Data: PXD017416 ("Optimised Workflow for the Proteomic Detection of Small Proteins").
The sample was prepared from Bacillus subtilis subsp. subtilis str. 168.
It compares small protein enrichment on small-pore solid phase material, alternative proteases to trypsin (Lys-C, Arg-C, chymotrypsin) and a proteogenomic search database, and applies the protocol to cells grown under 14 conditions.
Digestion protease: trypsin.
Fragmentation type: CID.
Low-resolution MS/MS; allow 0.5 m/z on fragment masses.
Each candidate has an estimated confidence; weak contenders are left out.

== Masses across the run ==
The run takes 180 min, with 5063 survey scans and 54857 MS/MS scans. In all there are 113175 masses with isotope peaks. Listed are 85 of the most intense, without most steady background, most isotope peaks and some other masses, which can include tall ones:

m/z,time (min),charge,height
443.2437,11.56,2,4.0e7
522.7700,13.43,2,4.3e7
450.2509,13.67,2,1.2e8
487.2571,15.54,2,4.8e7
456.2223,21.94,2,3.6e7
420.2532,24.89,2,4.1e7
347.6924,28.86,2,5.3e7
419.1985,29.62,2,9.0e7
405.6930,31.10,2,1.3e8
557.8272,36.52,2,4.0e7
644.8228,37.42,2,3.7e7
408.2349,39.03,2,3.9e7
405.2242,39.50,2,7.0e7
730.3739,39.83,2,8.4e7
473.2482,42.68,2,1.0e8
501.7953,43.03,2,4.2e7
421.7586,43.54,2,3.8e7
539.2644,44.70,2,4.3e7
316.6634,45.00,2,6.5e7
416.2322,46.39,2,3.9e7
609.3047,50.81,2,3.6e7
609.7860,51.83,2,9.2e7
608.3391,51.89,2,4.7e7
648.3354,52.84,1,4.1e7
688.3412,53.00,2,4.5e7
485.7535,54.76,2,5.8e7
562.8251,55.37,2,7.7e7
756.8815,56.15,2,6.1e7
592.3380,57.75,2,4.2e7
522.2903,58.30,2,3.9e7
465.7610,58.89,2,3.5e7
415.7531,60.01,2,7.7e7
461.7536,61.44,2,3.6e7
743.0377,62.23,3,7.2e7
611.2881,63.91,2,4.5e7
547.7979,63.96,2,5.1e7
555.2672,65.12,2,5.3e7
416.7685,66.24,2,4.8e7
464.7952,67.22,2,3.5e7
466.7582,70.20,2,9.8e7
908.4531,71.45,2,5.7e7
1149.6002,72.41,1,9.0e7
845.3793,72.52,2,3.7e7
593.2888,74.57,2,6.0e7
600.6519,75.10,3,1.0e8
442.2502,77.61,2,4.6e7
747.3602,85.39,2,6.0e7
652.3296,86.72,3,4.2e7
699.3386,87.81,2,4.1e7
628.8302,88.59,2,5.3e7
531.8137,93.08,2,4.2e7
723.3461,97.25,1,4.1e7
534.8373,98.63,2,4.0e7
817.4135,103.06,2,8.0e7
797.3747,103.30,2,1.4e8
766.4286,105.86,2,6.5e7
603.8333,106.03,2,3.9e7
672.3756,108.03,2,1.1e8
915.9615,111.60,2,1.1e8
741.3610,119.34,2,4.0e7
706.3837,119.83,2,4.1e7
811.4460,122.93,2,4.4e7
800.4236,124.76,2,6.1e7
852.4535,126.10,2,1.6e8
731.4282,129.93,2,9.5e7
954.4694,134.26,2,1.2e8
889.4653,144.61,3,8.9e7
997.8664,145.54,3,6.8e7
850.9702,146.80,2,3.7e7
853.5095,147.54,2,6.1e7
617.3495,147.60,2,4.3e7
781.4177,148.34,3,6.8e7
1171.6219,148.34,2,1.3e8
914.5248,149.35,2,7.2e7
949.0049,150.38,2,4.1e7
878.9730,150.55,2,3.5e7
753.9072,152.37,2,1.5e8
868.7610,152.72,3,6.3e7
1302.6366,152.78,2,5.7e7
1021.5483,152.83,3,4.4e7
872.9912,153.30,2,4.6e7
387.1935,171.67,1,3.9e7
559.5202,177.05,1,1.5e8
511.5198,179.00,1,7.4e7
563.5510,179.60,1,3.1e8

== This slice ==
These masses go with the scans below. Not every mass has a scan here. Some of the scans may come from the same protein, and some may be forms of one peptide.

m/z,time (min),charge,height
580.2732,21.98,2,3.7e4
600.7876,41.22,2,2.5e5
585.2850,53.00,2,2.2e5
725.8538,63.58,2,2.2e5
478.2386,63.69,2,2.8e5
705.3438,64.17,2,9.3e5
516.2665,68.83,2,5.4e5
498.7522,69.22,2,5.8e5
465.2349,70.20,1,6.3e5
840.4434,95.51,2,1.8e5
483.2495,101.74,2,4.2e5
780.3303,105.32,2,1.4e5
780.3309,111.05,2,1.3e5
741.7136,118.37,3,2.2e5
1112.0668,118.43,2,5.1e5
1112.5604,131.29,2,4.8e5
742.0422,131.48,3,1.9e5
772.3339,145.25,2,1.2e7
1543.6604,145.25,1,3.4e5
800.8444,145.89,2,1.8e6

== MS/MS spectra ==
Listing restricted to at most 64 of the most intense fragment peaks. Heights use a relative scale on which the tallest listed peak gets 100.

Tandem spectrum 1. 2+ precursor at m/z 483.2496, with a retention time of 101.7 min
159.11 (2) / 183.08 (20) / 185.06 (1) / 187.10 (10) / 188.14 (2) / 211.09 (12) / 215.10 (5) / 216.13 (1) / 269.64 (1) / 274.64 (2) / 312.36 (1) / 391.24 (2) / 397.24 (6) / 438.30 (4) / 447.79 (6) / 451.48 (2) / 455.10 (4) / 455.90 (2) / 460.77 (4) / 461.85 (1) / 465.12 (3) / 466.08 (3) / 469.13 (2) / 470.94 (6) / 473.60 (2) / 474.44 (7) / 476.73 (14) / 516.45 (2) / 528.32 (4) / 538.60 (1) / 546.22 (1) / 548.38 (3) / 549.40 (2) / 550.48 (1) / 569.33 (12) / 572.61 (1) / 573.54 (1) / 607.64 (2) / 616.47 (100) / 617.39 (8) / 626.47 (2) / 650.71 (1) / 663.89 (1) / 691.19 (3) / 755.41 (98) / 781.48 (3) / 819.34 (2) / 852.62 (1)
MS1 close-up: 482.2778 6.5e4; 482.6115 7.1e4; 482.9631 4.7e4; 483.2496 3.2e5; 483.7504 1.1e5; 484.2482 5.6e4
Candidate peptides: no peptide assigned

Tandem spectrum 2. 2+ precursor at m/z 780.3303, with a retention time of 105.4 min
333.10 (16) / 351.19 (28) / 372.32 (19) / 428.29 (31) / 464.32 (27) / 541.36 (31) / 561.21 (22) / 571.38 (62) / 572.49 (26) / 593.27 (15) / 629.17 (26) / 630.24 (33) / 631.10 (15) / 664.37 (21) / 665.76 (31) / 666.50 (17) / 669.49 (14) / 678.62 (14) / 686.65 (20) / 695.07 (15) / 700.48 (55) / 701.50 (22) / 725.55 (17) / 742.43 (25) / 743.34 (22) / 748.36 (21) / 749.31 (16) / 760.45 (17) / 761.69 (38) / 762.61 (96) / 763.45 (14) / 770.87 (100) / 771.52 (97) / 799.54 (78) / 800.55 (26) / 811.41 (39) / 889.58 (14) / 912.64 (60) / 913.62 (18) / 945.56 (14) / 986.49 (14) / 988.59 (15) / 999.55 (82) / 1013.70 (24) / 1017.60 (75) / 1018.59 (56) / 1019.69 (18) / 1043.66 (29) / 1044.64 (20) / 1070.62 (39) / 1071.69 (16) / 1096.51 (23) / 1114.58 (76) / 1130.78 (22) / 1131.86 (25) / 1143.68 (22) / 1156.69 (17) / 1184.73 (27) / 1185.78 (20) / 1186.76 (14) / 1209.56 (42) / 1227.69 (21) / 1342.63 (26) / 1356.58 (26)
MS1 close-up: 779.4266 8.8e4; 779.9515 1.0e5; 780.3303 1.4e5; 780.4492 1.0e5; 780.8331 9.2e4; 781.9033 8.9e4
Candidate peptides: {"GC(+57.02)DLDGMM(+15.99)AEIFGK": "98%"}
Source protein: Acetoin:2,6-dichlorophenolindophenol oxidoreductase subunit alpha (acoA, O31404)
Assigned peaks: prec-H2O^2+ (770.87), y9 (999.55), y10 (1114.58), b11 (1209.56), y7 (811.41), b4-H2O (428.29), y3 (351.19), y4 (464.32), b12 (1356.58), y12 (1342.63), b10 or y10-H2O (1096.51), b5 (561.21), y11 (1227.69), y6 (664.37), b3 (333.10), y5 (593.27)

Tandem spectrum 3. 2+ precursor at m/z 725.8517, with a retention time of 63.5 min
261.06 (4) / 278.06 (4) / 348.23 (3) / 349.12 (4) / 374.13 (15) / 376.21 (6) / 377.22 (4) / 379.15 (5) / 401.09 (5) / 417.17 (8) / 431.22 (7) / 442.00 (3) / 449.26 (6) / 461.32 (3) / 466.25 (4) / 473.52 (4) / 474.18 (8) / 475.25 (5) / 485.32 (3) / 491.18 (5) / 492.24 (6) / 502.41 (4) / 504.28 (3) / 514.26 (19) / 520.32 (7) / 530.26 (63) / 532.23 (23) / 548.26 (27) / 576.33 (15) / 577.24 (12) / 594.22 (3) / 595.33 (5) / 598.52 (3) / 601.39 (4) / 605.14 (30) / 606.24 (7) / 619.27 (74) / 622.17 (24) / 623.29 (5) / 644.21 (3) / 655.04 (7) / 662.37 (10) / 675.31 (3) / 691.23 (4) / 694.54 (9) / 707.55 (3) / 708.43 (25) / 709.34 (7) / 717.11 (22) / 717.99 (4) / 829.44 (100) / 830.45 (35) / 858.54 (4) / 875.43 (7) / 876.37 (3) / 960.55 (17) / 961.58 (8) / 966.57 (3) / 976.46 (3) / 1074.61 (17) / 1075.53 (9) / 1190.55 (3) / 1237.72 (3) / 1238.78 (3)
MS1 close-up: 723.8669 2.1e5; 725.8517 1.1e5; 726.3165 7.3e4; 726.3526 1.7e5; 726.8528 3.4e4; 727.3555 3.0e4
Candidate peptides: no confident match

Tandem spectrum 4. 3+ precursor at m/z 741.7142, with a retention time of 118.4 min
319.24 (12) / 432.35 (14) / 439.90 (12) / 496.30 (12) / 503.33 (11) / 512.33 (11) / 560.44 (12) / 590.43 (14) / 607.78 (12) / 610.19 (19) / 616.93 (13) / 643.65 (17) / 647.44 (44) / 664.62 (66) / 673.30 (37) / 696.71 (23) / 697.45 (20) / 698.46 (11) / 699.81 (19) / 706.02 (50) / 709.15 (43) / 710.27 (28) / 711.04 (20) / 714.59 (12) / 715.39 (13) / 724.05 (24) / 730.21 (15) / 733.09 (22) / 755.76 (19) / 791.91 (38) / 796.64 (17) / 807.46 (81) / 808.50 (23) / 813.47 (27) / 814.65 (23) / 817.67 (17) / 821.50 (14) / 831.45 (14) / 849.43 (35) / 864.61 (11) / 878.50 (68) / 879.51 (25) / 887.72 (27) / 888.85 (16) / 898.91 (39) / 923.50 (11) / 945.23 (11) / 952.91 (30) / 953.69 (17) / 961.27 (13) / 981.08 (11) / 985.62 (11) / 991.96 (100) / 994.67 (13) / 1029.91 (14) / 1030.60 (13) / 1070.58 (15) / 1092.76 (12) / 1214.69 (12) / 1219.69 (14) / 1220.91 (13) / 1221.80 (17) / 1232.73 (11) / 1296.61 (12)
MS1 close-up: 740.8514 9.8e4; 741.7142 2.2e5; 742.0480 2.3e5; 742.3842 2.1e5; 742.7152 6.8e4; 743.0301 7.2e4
Candidate peptides: {"GMLGANGIVGGGFTLAC(+57.02)GSALTAK": "99%"}
Source protein: Acetoin:2,6-dichlorophenolindophenol oxidoreductase subunit alpha (acoA, O31404)
Assigned peaks: y8 (807.46), y9 (878.50), b15-H2O^2+ (664.62), y15^2+ (706.02), y7 (647.44), b16^2+ (709.15), b15^2+ (673.30), b21^2+ (952.91), b9 (813.47), y9 isotope (879.51), y8 isotope (808.50), y16^2+ (755.76), b18^2+ (817.67), y4 (432.35), y6 (590.43), b22-H2O^2+ (994.67), b14^2+ (616.93), y9^2+ (439.90), b14-H2O (1214.69), y10^2+ (496.30), y13 (1296.61), y3 (319.24), y11 (1092.76), y5 (503.33), b14 (1232.73)

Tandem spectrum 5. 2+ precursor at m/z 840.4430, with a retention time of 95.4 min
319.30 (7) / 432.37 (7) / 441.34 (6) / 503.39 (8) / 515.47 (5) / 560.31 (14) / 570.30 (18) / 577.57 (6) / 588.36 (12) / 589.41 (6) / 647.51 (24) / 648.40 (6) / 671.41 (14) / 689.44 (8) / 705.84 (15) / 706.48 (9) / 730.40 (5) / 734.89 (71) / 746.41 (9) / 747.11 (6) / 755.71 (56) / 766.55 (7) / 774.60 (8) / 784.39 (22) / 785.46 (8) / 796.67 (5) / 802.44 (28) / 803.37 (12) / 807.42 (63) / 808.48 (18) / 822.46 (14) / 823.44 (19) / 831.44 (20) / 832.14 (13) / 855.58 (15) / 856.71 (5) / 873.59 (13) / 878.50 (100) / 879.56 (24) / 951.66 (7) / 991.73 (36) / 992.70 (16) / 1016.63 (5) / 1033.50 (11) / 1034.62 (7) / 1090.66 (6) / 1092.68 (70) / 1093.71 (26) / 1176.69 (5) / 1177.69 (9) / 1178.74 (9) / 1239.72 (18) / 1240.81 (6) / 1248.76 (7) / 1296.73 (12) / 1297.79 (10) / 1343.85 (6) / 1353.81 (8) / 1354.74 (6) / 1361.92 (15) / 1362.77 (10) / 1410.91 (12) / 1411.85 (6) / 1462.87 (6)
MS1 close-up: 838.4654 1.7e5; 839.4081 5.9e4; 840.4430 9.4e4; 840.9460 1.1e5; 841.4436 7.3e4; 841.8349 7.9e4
Against scan 4, the neutral mass is about 543.25 Da lighter. Shared peaks include scan 4's y4, y5, y7, y8, y9, y11, y13 and y16^2+. Shifted by that mass: scan 4's b14 to 689.44 (b8 here).
Candidate peptides: {"GIVGGGFTLAC(+57.02)GSALTAK": "99%"}
Source protein: Acetoin:2,6-dichlorophenolindophenol oxidoreductase subunit alpha (acoA, O31404)
Assigned peaks: y9 (878.50), y11 (1092.68), y8 (807.42), y16^2+ (755.71), y10 (991.73), b9 (802.44), y11 isotope (1093.71), y7 (647.51), y9 isotope (879.56), prec-H2O^2+ (831.44), y8 isotope (808.48), b7-H2O (570.30), y12 (1239.72), y10 isotope (992.70), b10-H2O (855.58), b15 (1361.92), b8-H2O (671.41), b10 (873.59), b7 (588.36), y15 (1410.91), b9 isotope (803.37), y13 (1296.73), b11 (1033.50), b15 isotope (1362.77), y13 isotope (1297.79), b13 (1177.69), b13 isotope (1178.74), y5 (503.39), y14 (1353.81), b8 (689.44), a9 (774.60), b11 isotope (1034.62), y3 (319.30), b14 (1248.76), y4 (432.37), y14 isotope (1354.74), y15 isotope (1411.85), b15-H2O (1343.85), y7 isotope (648.40), b6 (441.34), b12 (1090.66), b7 isotope (589.41), b16 (1462.87), y12 isotope (1240.81), b11-NH3 (1016.63), b10-H2O isotope (856.71)

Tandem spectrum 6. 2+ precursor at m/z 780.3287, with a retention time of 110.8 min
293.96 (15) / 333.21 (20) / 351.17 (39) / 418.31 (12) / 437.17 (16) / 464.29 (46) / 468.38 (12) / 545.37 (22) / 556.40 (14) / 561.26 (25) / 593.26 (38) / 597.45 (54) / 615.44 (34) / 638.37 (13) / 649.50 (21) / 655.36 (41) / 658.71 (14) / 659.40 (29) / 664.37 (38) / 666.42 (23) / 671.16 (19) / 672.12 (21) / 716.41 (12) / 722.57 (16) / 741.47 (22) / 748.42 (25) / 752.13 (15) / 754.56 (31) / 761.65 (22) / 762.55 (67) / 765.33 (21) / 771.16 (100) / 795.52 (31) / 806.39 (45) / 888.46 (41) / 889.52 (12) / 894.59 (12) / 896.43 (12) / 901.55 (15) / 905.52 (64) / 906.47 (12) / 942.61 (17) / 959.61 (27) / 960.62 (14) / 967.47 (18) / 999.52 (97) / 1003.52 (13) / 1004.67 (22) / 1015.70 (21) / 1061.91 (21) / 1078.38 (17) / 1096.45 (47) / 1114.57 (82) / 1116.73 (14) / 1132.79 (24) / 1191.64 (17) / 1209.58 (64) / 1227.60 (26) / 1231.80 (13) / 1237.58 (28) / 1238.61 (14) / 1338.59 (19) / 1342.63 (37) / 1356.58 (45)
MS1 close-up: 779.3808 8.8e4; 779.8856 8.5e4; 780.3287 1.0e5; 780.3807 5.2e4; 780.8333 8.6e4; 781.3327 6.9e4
Same precursor as scan 2, but 5 min later. A modification may sit on another residue here, which would move the fragments between the two sites. Recurring here: that scan's y3, y4, y5, y6, y9, y10, y11 and y12.
Candidate peptides: {"GC(+57.02)DLDGM(+15.99)MAEIFGK": "98%"}
Source protein: Acetoin:2,6-dichlorophenolindophenol oxidoreductase subunit alpha (acoA, O31404)
Assigned peaks: prec-H2O^2+ (771.16), y9 (999.52), y10 (1114.57), b11 (1209.58), b10 (1096.45), y4 (464.29), b12 (1356.58), y3 (351.17), y5 (593.26), y6 (664.37), y12 (1342.63), y7 (795.52), y11 (1227.60), b5 (561.26), y12^2+ (672.12), b7 (765.33), b3 or y3-H2O (333.21), b12-H2O (1338.59), b9 (967.47), y8 (942.61), b10-H2O (1078.38), y13^2+ (752.13), b8 (896.43), a4 (418.31)

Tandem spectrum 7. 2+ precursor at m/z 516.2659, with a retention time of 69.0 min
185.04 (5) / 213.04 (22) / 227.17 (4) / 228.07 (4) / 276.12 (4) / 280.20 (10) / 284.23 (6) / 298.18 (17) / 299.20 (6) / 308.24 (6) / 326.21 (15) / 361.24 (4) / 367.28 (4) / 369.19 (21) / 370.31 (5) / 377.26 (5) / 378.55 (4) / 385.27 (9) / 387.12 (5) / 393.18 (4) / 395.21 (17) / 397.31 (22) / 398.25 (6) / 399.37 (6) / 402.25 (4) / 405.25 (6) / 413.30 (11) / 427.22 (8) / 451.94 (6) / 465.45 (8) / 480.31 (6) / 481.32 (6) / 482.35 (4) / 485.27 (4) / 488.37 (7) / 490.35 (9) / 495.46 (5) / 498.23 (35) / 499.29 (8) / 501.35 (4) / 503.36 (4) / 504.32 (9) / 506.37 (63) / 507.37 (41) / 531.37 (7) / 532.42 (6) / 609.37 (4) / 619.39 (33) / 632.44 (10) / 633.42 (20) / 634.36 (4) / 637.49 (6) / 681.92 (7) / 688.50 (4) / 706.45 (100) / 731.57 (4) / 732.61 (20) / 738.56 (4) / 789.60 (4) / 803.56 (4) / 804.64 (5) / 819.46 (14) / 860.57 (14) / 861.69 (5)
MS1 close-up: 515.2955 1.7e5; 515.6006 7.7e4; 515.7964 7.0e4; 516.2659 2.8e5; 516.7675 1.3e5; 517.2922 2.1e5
Candidate peptides: {"(+26.02)-EGLSLTEEK": "80%"}
Source protein: Acetoin:2,6-dichlorophenolindophenol oxidoreductase subunit alpha (acoA, O31404), if the peptide is right
Assigned peaks: y6 (706.45), y4 (506.37), y5 (619.39), b2 (213.04), a3 (298.18), b4-H2O (395.21), b3 (326.21), y7 (819.46), b4 (413.30), a4 (385.27), y4-H2O (488.37), y3 (405.25), b3-H2O (308.24), a2 (185.04), y2 (276.12), y6-H2O (688.50), b6-H2O (609.37)

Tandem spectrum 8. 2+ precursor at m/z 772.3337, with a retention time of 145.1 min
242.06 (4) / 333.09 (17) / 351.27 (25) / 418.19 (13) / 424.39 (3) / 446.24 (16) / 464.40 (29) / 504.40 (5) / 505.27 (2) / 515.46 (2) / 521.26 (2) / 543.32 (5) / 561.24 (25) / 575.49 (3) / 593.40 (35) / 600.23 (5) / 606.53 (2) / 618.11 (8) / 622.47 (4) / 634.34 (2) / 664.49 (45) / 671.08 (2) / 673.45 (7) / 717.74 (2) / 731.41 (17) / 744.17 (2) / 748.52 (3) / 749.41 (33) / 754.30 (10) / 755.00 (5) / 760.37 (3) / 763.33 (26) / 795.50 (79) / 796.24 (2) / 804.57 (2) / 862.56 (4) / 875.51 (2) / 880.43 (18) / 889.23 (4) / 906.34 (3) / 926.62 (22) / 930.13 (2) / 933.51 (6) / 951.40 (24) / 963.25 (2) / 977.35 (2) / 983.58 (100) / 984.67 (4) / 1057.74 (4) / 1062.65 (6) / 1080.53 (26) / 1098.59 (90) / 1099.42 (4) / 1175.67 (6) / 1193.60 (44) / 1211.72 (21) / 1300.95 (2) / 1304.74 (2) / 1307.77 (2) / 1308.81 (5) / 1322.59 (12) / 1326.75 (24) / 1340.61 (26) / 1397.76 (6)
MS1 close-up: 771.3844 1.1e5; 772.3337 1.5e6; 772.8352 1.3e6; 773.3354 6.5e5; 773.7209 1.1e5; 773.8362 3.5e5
Compared with scan 6, this peptide measures about 15.99 Da lighter. The peaks in common include scan 6's b5, y3, y4, y5, y6 and y7. Moved by the same mass: scan 6's b7 to 749.41, b8 to 880.43, b9 to 951.40, b10 to 1080.53, b11 to 1193.60.
Candidate peptides: {"GC(+57.02)DLDGMMAEIFGK": "99%"}
Source protein: Acetoin:2,6-dichlorophenolindophenol oxidoreductase subunit alpha (acoA, O31404)
Assigned peaks: y9 (983.58), y10 (1098.59), y7 (795.50), y6 (664.49), b11 (1193.60), y5 (593.40), b7 (749.41), y4 (464.40), b12 (1340.61), b10 (1080.53), prec-H2O^2+ (763.33), b5 (561.24), y3 (351.27), y12 (1326.75), b9 (951.40), y8 (926.62), y11 (1211.72), b8 (880.43), b7-H2O (731.41), b3 (333.09), b4 (446.24), a4 (418.19), b12-H2O (1322.59), b11-H2O (1175.67), b13 (1397.76), b9-H2O (933.51), b6-H2O (600.23), b5-H2O (543.32), y12-H2O (1308.81), y10 isotope (1099.42), y9 isotope (984.67), y5-H2O (575.49), y13^2+ (744.17), y11^2+ (606.53)

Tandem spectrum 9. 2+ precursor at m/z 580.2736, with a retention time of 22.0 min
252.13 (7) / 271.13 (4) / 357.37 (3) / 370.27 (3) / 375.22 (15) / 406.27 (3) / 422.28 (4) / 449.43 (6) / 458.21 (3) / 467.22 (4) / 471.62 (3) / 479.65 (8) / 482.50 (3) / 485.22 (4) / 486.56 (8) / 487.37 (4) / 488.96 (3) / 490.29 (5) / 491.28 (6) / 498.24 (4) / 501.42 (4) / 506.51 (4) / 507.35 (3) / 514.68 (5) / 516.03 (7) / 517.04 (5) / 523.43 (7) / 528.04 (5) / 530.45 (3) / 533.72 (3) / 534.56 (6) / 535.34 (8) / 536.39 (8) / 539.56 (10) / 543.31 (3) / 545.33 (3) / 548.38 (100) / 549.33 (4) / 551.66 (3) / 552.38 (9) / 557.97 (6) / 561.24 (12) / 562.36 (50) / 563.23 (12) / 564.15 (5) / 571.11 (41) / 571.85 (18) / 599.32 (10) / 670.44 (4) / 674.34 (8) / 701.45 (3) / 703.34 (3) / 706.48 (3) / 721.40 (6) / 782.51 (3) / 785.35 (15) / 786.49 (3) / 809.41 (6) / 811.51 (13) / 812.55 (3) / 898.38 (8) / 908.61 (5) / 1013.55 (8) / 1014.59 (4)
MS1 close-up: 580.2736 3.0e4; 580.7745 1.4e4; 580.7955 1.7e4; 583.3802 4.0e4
Candidate peptides: {"GGSM(+15.99)HIADLDK": "99%"}
Source protein: Acetoin:2,6-dichlorophenolindophenol oxidoreductase subunit alpha (acoA, O31404)
Assigned peaks: prec-H2O^2+ (571.11), y3 (375.22), b8 (785.35), y7 (811.51), y5 (561.24), b6 (599.32), y6 (674.34), y8^2+ (479.65), b10 (1013.55), b9 (898.38), y4 (490.29), b10 isotope (1014.59), b7 (670.44), b8 isotope (786.49), y7 isotope (812.55)

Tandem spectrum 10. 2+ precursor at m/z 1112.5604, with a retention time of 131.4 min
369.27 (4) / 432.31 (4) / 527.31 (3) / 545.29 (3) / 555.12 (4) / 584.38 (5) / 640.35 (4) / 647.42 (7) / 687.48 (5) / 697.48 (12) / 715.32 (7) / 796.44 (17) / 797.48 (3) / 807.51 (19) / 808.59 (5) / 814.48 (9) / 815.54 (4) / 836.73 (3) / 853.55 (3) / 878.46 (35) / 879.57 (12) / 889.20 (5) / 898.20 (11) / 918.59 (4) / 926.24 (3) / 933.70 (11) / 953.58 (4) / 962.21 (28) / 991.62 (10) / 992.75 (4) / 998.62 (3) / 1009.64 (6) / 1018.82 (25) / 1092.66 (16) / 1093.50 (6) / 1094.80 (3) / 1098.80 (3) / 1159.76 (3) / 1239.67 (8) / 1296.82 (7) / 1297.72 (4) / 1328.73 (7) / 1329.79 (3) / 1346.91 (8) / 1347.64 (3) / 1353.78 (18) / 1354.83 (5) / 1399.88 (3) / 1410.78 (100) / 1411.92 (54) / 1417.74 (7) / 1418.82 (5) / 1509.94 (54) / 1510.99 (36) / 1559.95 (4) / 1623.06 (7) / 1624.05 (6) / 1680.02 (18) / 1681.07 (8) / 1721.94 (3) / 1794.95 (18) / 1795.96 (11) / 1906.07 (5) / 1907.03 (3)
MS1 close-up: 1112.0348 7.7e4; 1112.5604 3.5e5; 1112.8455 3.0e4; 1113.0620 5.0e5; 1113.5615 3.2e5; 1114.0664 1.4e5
Against scan 4, this peptide measures about 0.99 Da heavier. The peaks in common include scan 4's y4, y7, y8, y9, y11 and y13.
Candidate peptides: {"GMLGAN(+0.98)GIVGGGFTLAC(+57.02)GSALTAK": "98%"}
Source protein: Acetoin:2,6-dichlorophenolindophenol oxidoreductase subunit alpha (acoA, O31404)
Assigned peaks: y15 (1410.78), y15 isotope (1411.92), y16 (1509.94), y16 isotope (1510.99), y9 (878.46), y21^2+ (962.21), y22^2+ (1018.82), y8 (807.51), y19 (1794.95), y14 (1353.78), y18 (1680.02), b9-H2O (796.44), y11 (1092.66), y9 isotope (879.57), b8-H2O (697.48), y19 isotope (1795.96), y19^2+ (898.20), y20^2+ (933.70), y10 (991.62), b9 (814.48), y18 isotope (1681.07), b15 (1346.91), y12 (1239.67), y17 (1623.06), b15-H2O (1328.73), y7 (647.42), y13 (1296.82), b16 (1417.74), b8 (715.32), y11 isotope (1093.50), y17 isotope (1624.05), y22-H2O^2+ (1009.64), b16 isotope (1418.82), y8 isotope (808.59), y14 isotope (1354.83), b7-H2O (584.38), a8 (687.48), y4 (432.31), y10 isotope (992.75), b9 isotope (815.54), b17-H2O (1559.95), y13 isotope (1297.72), b16-H2O (1399.88), b6-H2O (527.31), b10-H2O (853.55), b6 (545.29), b19 (1721.94)

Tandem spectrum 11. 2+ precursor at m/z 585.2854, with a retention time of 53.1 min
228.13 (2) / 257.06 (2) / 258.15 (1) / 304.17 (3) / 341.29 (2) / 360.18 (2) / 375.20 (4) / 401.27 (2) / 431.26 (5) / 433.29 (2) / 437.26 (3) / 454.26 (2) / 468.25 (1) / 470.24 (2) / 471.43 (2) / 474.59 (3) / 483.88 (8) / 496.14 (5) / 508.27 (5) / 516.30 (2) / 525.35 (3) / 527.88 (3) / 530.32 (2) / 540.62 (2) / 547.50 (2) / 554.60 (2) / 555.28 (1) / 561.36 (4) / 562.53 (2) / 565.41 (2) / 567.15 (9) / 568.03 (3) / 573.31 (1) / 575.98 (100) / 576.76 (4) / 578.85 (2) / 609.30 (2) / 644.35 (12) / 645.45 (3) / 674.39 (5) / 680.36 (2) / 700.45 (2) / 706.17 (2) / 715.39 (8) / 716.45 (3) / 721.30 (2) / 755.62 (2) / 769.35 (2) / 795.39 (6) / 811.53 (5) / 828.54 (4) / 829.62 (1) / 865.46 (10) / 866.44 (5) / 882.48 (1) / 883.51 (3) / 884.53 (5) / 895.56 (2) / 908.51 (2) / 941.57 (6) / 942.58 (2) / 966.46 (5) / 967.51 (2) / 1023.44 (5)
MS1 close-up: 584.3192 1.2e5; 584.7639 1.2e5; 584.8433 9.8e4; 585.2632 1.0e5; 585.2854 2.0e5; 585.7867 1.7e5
Against scan 9, the neutral mass is about 10.02 Da heavier. The peaks in common include that scan's y3, y5, y6 and y7. Shifted by that mass: scan 9's b6 to 609.30, b7 to 680.36, b8 to 795.39, b10 to 1023.44.
Candidate peptides: {"(+26.02)-GGSMHIADLDK": "75%"}
Source protein: Acetoin:2,6-dichlorophenolindophenol oxidoreductase subunit alpha (acoA, O31404), if the peptide is right
Assigned peaks: prec-H2O^2+ (575.98), b8 (795.39), y6 (674.39), b5 (496.14), y7 (811.53), b10 (1023.44), y5 (561.36), y3 (375.20), b6 (609.30), b7 (680.36), y5 isotope (562.53)

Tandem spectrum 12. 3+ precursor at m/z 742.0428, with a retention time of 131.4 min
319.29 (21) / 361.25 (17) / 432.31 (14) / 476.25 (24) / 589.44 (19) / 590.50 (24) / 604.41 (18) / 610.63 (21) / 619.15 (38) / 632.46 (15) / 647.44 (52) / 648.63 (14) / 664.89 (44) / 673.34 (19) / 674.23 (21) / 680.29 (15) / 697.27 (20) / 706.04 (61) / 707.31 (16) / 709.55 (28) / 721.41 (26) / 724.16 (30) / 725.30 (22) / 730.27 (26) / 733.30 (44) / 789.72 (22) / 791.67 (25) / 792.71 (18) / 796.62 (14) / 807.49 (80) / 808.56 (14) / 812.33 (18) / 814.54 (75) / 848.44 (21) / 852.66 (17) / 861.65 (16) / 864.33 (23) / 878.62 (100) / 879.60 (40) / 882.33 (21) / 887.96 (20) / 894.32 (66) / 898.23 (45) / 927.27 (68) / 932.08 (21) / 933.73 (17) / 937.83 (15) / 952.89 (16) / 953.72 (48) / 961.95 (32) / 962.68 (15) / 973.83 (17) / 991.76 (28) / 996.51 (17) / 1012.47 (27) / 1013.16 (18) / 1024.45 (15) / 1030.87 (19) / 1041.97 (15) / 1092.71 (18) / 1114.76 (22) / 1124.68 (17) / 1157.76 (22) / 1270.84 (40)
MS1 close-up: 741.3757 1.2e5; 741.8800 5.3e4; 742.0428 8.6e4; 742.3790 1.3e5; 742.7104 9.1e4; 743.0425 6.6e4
Same neutral mass as scan 10, at another charge and at about the same time. The peaks in common include that scan's y7, y8, y9, y10, y11, y19^2+, y20^2+ and y21^2+.
Candidate peptides: {"GMLGAN(+0.98)GIVGGGFTLAC(+57.02)GSALTAK": "90%"}
Source protein: Acetoin:2,6-dichlorophenolindophenol oxidoreductase subunit alpha (acoA, O31404)
Assigned peaks: y9 (878.62), y8 (807.49), b9 (814.54), y15^2+ (706.04), y7 (647.44), b21^2+ (953.72), y19^2+ (898.23), b15-H2O^2+ (664.89), y9 isotope (879.60), y21^2+ (961.95), y10 (991.76), b16^2+ (709.55), y6 (590.50), b17^2+ (789.72), b15^2+ (674.23), y3 (319.29), y17^2+ (812.33), y11 (1092.71), y20^2+ (933.73), b19-H2O^2+ (852.66), b19^2+ (861.65), y4 (432.31), y7 isotope (648.63), y8 isotope (808.56)

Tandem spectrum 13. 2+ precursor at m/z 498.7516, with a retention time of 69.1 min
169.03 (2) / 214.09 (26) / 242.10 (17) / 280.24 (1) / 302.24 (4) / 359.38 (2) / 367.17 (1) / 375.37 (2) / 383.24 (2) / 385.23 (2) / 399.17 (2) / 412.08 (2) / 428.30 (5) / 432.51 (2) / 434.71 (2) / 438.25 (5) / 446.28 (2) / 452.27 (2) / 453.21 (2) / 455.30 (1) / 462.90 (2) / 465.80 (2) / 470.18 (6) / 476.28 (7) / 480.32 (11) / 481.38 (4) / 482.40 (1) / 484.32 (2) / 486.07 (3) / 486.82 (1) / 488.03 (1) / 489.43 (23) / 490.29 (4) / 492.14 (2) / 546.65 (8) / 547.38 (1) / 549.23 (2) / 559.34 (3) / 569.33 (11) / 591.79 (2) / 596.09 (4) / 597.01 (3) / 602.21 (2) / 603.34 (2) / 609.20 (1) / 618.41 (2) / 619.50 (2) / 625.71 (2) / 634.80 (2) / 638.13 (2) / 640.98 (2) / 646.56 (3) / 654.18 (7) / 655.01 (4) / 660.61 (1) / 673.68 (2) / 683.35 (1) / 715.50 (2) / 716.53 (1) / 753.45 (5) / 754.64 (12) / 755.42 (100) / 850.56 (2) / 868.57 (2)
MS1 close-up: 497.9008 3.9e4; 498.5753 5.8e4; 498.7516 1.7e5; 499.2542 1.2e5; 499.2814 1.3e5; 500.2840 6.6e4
Candidate peptides: {"(+57.02)-ALWMYQK": "85%"}
Source protein: Acetoin:2,6-dichlorophenolindophenol oxidoreductase subunit alpha (acoA, O31404)
Assigned peaks: y5 (755.42), a2 (214.09), b2 (242.10), y4 (569.33), b3 (428.30), y3 (438.25), b4 (559.34), y6 (868.57)

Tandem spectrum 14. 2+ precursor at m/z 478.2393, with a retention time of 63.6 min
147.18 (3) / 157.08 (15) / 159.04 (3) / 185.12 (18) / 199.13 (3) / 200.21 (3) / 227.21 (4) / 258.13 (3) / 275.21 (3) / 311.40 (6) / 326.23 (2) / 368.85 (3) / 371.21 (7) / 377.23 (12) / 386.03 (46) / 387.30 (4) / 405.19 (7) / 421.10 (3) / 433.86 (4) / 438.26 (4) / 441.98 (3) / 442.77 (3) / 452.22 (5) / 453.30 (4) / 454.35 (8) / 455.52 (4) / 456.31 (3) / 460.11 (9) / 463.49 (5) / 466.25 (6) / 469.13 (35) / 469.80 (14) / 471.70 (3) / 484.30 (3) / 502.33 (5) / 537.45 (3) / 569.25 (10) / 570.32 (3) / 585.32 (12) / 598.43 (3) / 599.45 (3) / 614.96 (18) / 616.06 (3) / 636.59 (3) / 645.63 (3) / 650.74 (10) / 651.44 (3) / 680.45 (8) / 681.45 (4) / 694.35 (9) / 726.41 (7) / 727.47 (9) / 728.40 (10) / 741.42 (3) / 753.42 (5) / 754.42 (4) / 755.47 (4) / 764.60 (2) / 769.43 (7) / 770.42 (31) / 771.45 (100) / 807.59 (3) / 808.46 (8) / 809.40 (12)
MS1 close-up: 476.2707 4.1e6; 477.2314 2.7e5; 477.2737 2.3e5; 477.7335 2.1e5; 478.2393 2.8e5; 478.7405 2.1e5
Candidate peptides: {"ALWM(+15.99)YQK": "99%"}
Source protein: Acetoin:2,6-dichlorophenolindophenol oxidoreductase subunit alpha (acoA, O31404)
Assigned peaks: y5 (771.45), y5^2+ (386.03), prec-H2O^2+ (469.13), b2 (185.12), a2 (157.08), b6 (809.40), y4 (585.32), b3 (371.21), y5-H2O (753.42), y3 (438.26), y2-NH3 (258.13), y2 (275.21), y1 (147.18), imm(W) (159.04)

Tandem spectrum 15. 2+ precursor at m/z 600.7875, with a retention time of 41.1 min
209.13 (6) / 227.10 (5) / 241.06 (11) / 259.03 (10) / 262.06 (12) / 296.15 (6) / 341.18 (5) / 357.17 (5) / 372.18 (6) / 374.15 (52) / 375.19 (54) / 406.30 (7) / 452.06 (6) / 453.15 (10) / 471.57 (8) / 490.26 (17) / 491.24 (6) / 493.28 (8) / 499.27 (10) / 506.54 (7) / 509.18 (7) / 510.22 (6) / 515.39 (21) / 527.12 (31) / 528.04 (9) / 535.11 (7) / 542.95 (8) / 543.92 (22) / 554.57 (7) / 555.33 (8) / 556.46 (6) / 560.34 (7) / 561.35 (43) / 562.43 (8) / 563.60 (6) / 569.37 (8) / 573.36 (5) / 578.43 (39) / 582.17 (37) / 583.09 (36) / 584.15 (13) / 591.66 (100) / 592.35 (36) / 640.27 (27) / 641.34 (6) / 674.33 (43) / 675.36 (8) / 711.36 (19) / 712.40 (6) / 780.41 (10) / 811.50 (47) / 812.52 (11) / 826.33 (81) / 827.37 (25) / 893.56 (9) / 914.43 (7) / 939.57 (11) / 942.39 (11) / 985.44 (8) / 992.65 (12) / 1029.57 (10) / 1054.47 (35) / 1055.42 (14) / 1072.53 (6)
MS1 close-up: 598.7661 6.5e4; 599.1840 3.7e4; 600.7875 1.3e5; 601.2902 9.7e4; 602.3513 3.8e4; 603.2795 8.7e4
Compared with scan 9, this peptide measures about 41.03 Da heavier. Recurring here: that scan's y3, y4, y5, y6 and y7. Shifted by that mass: scan 9's b6 to 640.27, b7 to 711.36, b8 to 826.33, b10 to 1054.47.
Candidate peptides: {"(+57.02)-GGSMHIADLDK": "70%"}
Source protein: Acetoin:2,6-dichlorophenolindophenol oxidoreductase subunit alpha (acoA, O31404), if the peptide is right
Assigned peaks: prec-H2O^2+ (591.66), b8 (826.33), y3 (375.19), y7 (811.50), y5 (561.35), y6 (674.33), b10 (1054.47), b5 (527.12), b6 (640.27), b8 isotope (827.37), y10^2+ (543.92), y9^2+ (515.39), b7 (711.36), y4 (490.26), b10 isotope (1055.42), y2 (262.06), y7 isotope (812.52), y8 (942.39), b3-H2O (241.06), y9 (1029.57), b3 (259.03), b5 isotope (528.04), y5 isotope (562.43), y6 isotope (675.36), y7^2+ (406.30), b5-H2O (509.18), b6 isotope (641.34), b7 isotope (712.40), y4 isotope (491.24), b4-H2O (372.18), y3-H2O (357.17)

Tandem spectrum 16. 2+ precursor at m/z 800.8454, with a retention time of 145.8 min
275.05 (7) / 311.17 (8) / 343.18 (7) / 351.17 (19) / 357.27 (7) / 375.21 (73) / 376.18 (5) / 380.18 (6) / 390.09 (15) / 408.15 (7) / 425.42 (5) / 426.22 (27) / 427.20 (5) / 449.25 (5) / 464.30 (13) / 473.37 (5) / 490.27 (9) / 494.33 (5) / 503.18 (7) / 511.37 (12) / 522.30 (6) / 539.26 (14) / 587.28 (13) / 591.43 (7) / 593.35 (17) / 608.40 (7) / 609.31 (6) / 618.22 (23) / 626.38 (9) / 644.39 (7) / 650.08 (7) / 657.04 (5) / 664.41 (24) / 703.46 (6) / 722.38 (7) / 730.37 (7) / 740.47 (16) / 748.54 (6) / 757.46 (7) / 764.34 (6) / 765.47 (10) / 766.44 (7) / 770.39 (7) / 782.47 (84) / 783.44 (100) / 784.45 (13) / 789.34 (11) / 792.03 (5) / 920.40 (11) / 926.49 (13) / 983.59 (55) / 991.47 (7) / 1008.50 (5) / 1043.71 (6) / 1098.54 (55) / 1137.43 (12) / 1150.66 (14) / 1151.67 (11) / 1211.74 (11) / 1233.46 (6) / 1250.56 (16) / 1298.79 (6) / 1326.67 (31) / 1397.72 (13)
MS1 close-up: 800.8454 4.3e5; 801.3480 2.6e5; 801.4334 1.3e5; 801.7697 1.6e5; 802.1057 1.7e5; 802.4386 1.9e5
Relative to scan 8, the neutral mass is about 57.02 Da heavier. The peaks in common include that scan's y4, y5, y6, y8, y9, y10, y11 and y12. Shifted by that mass: scan 8's b3 to 390.09, b4 to 503.18, b5 to 618.22, b9 to 1008.50, b10 to 1137.43.
Candidate peptides: {"(+57.02)-GC(+57.02)DLDGMMAEIFGK": "80%"}
Source protein: Acetoin:2,6-dichlorophenolindophenol oxidoreductase subunit alpha (acoA, O31404), if the peptide is right
Assigned peaks: y10 (1098.54), y9 (983.59), y12 (1326.67), y6 (664.41), b5 (618.22), y3 (351.17), y5 (593.35), b11 (1250.56), b3 (390.09), y4 (464.30), y8 (926.49), b12 (1397.72), b10 (1137.43), y11 (1211.74), b4 (503.18), b2 (275.05), b11-NH3 (1233.46), b9 (1008.50), prec-H2O^2+ (792.03)

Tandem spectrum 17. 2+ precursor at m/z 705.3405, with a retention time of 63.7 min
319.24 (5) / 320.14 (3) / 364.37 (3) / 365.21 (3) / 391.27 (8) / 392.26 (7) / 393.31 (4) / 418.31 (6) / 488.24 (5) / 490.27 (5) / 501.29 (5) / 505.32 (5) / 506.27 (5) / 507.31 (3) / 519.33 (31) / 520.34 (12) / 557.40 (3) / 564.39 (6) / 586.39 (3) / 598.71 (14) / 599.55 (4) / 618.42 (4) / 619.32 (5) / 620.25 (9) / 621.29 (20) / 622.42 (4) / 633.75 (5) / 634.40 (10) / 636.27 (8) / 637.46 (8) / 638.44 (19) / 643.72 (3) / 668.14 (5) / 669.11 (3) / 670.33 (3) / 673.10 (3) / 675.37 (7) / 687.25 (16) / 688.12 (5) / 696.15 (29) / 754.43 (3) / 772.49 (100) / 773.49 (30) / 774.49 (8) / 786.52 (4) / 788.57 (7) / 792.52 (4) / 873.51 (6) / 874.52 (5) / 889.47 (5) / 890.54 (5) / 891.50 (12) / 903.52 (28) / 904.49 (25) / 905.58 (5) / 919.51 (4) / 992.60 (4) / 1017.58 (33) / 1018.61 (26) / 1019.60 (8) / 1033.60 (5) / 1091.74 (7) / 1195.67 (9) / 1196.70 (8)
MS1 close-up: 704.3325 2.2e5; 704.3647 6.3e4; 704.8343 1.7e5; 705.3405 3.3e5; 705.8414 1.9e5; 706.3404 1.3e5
Candidate peptides: {"AAAYNM(+15.99)PGVTVDGK": "99%"}
Source protein: Acetoin:2,6-dichlorophenolindophenol oxidoreductase subunit alpha (acoA, O31404)
Assigned peaks: y8 (772.49), y5 (519.33), y8 isotope (773.49), b6-NH3 (621.29), b6 (638.44), y11^2+ (598.71), b9 (891.50), y5 isotope (520.34), y12^2+ (634.40), b6-H2O (620.25), y7 (675.37), b9-H2O (873.51), y4 (418.31), y3 (319.24), y5-H2O (501.29), y10 (1033.60), b10 (992.60), y6 (618.42), y9 (919.51), b6-NH3 isotope (622.42), b8 (792.52), y8-H2O (754.43)

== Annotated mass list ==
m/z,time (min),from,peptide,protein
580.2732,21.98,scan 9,GGSM(+15.99)HIADLDK,acoA
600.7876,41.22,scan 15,(+57.02)-GGSMHIADLDK (uncertain),"acoA, if the peptide is right"
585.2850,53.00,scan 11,(+26.02)-GGSMHIADLDK (uncertain),"acoA, if the peptide is right"
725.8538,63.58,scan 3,unlabelled,-
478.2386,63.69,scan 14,ALWM(+15.99)YQK,acoA
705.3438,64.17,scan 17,AAAYNM(+15.99)PGVTVDGK,acoA
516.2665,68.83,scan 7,(+26.02)-EGLSLTEEK (uncertain),"acoA, if the peptide is right"
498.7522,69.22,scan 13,(+57.02)-ALWMYQK,acoA
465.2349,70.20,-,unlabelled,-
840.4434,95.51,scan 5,GIVGGGFTLAC(+57.02)GSALTAK,acoA
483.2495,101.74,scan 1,unlabelled,-
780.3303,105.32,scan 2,GC(+57.02)DLDGMM(+15.99)AEIFGK,acoA
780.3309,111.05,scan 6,GC(+57.02)DLDGM(+15.99)MAEIFGK,acoA
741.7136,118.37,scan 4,GMLGANGIVGGGFTLAC(+57.02)GSALTAK,acoA
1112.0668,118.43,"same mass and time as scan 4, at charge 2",GMLGANGIVGGGFTLAC(+57.02)GSALTAK,acoA
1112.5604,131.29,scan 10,GMLGAN(+0.98)GIVGGGFTLAC(+57.02)GSALTAK,acoA
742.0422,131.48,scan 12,GMLGAN(+0.98)GIVGGGFTLAC(+57.02)GSALTAK,acoA
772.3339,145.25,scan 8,GC(+57.02)DLDGMMAEIFGK,acoA
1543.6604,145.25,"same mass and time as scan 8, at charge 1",GC(+57.02)DLDGMMAEIFGK,acoA
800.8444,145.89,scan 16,(+57.02)-GC(+57.02)DLDGMMAEIFGK (uncertain),"acoA, if the peptide is right"

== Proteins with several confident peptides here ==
- Scans 2, 4, 5, 6, 8, 9, 10, 12, 13, 14 and 17: 6 peptides of Acetoin:2,6-dichlorophenolindophenol oxidoreductase subunit alpha (acoA, O31404). These scans cover residues 16-22, 83-96, 105-139 and 203-216 of its 333 residues. Scans 7, 11, 15 and 16 may belong here too.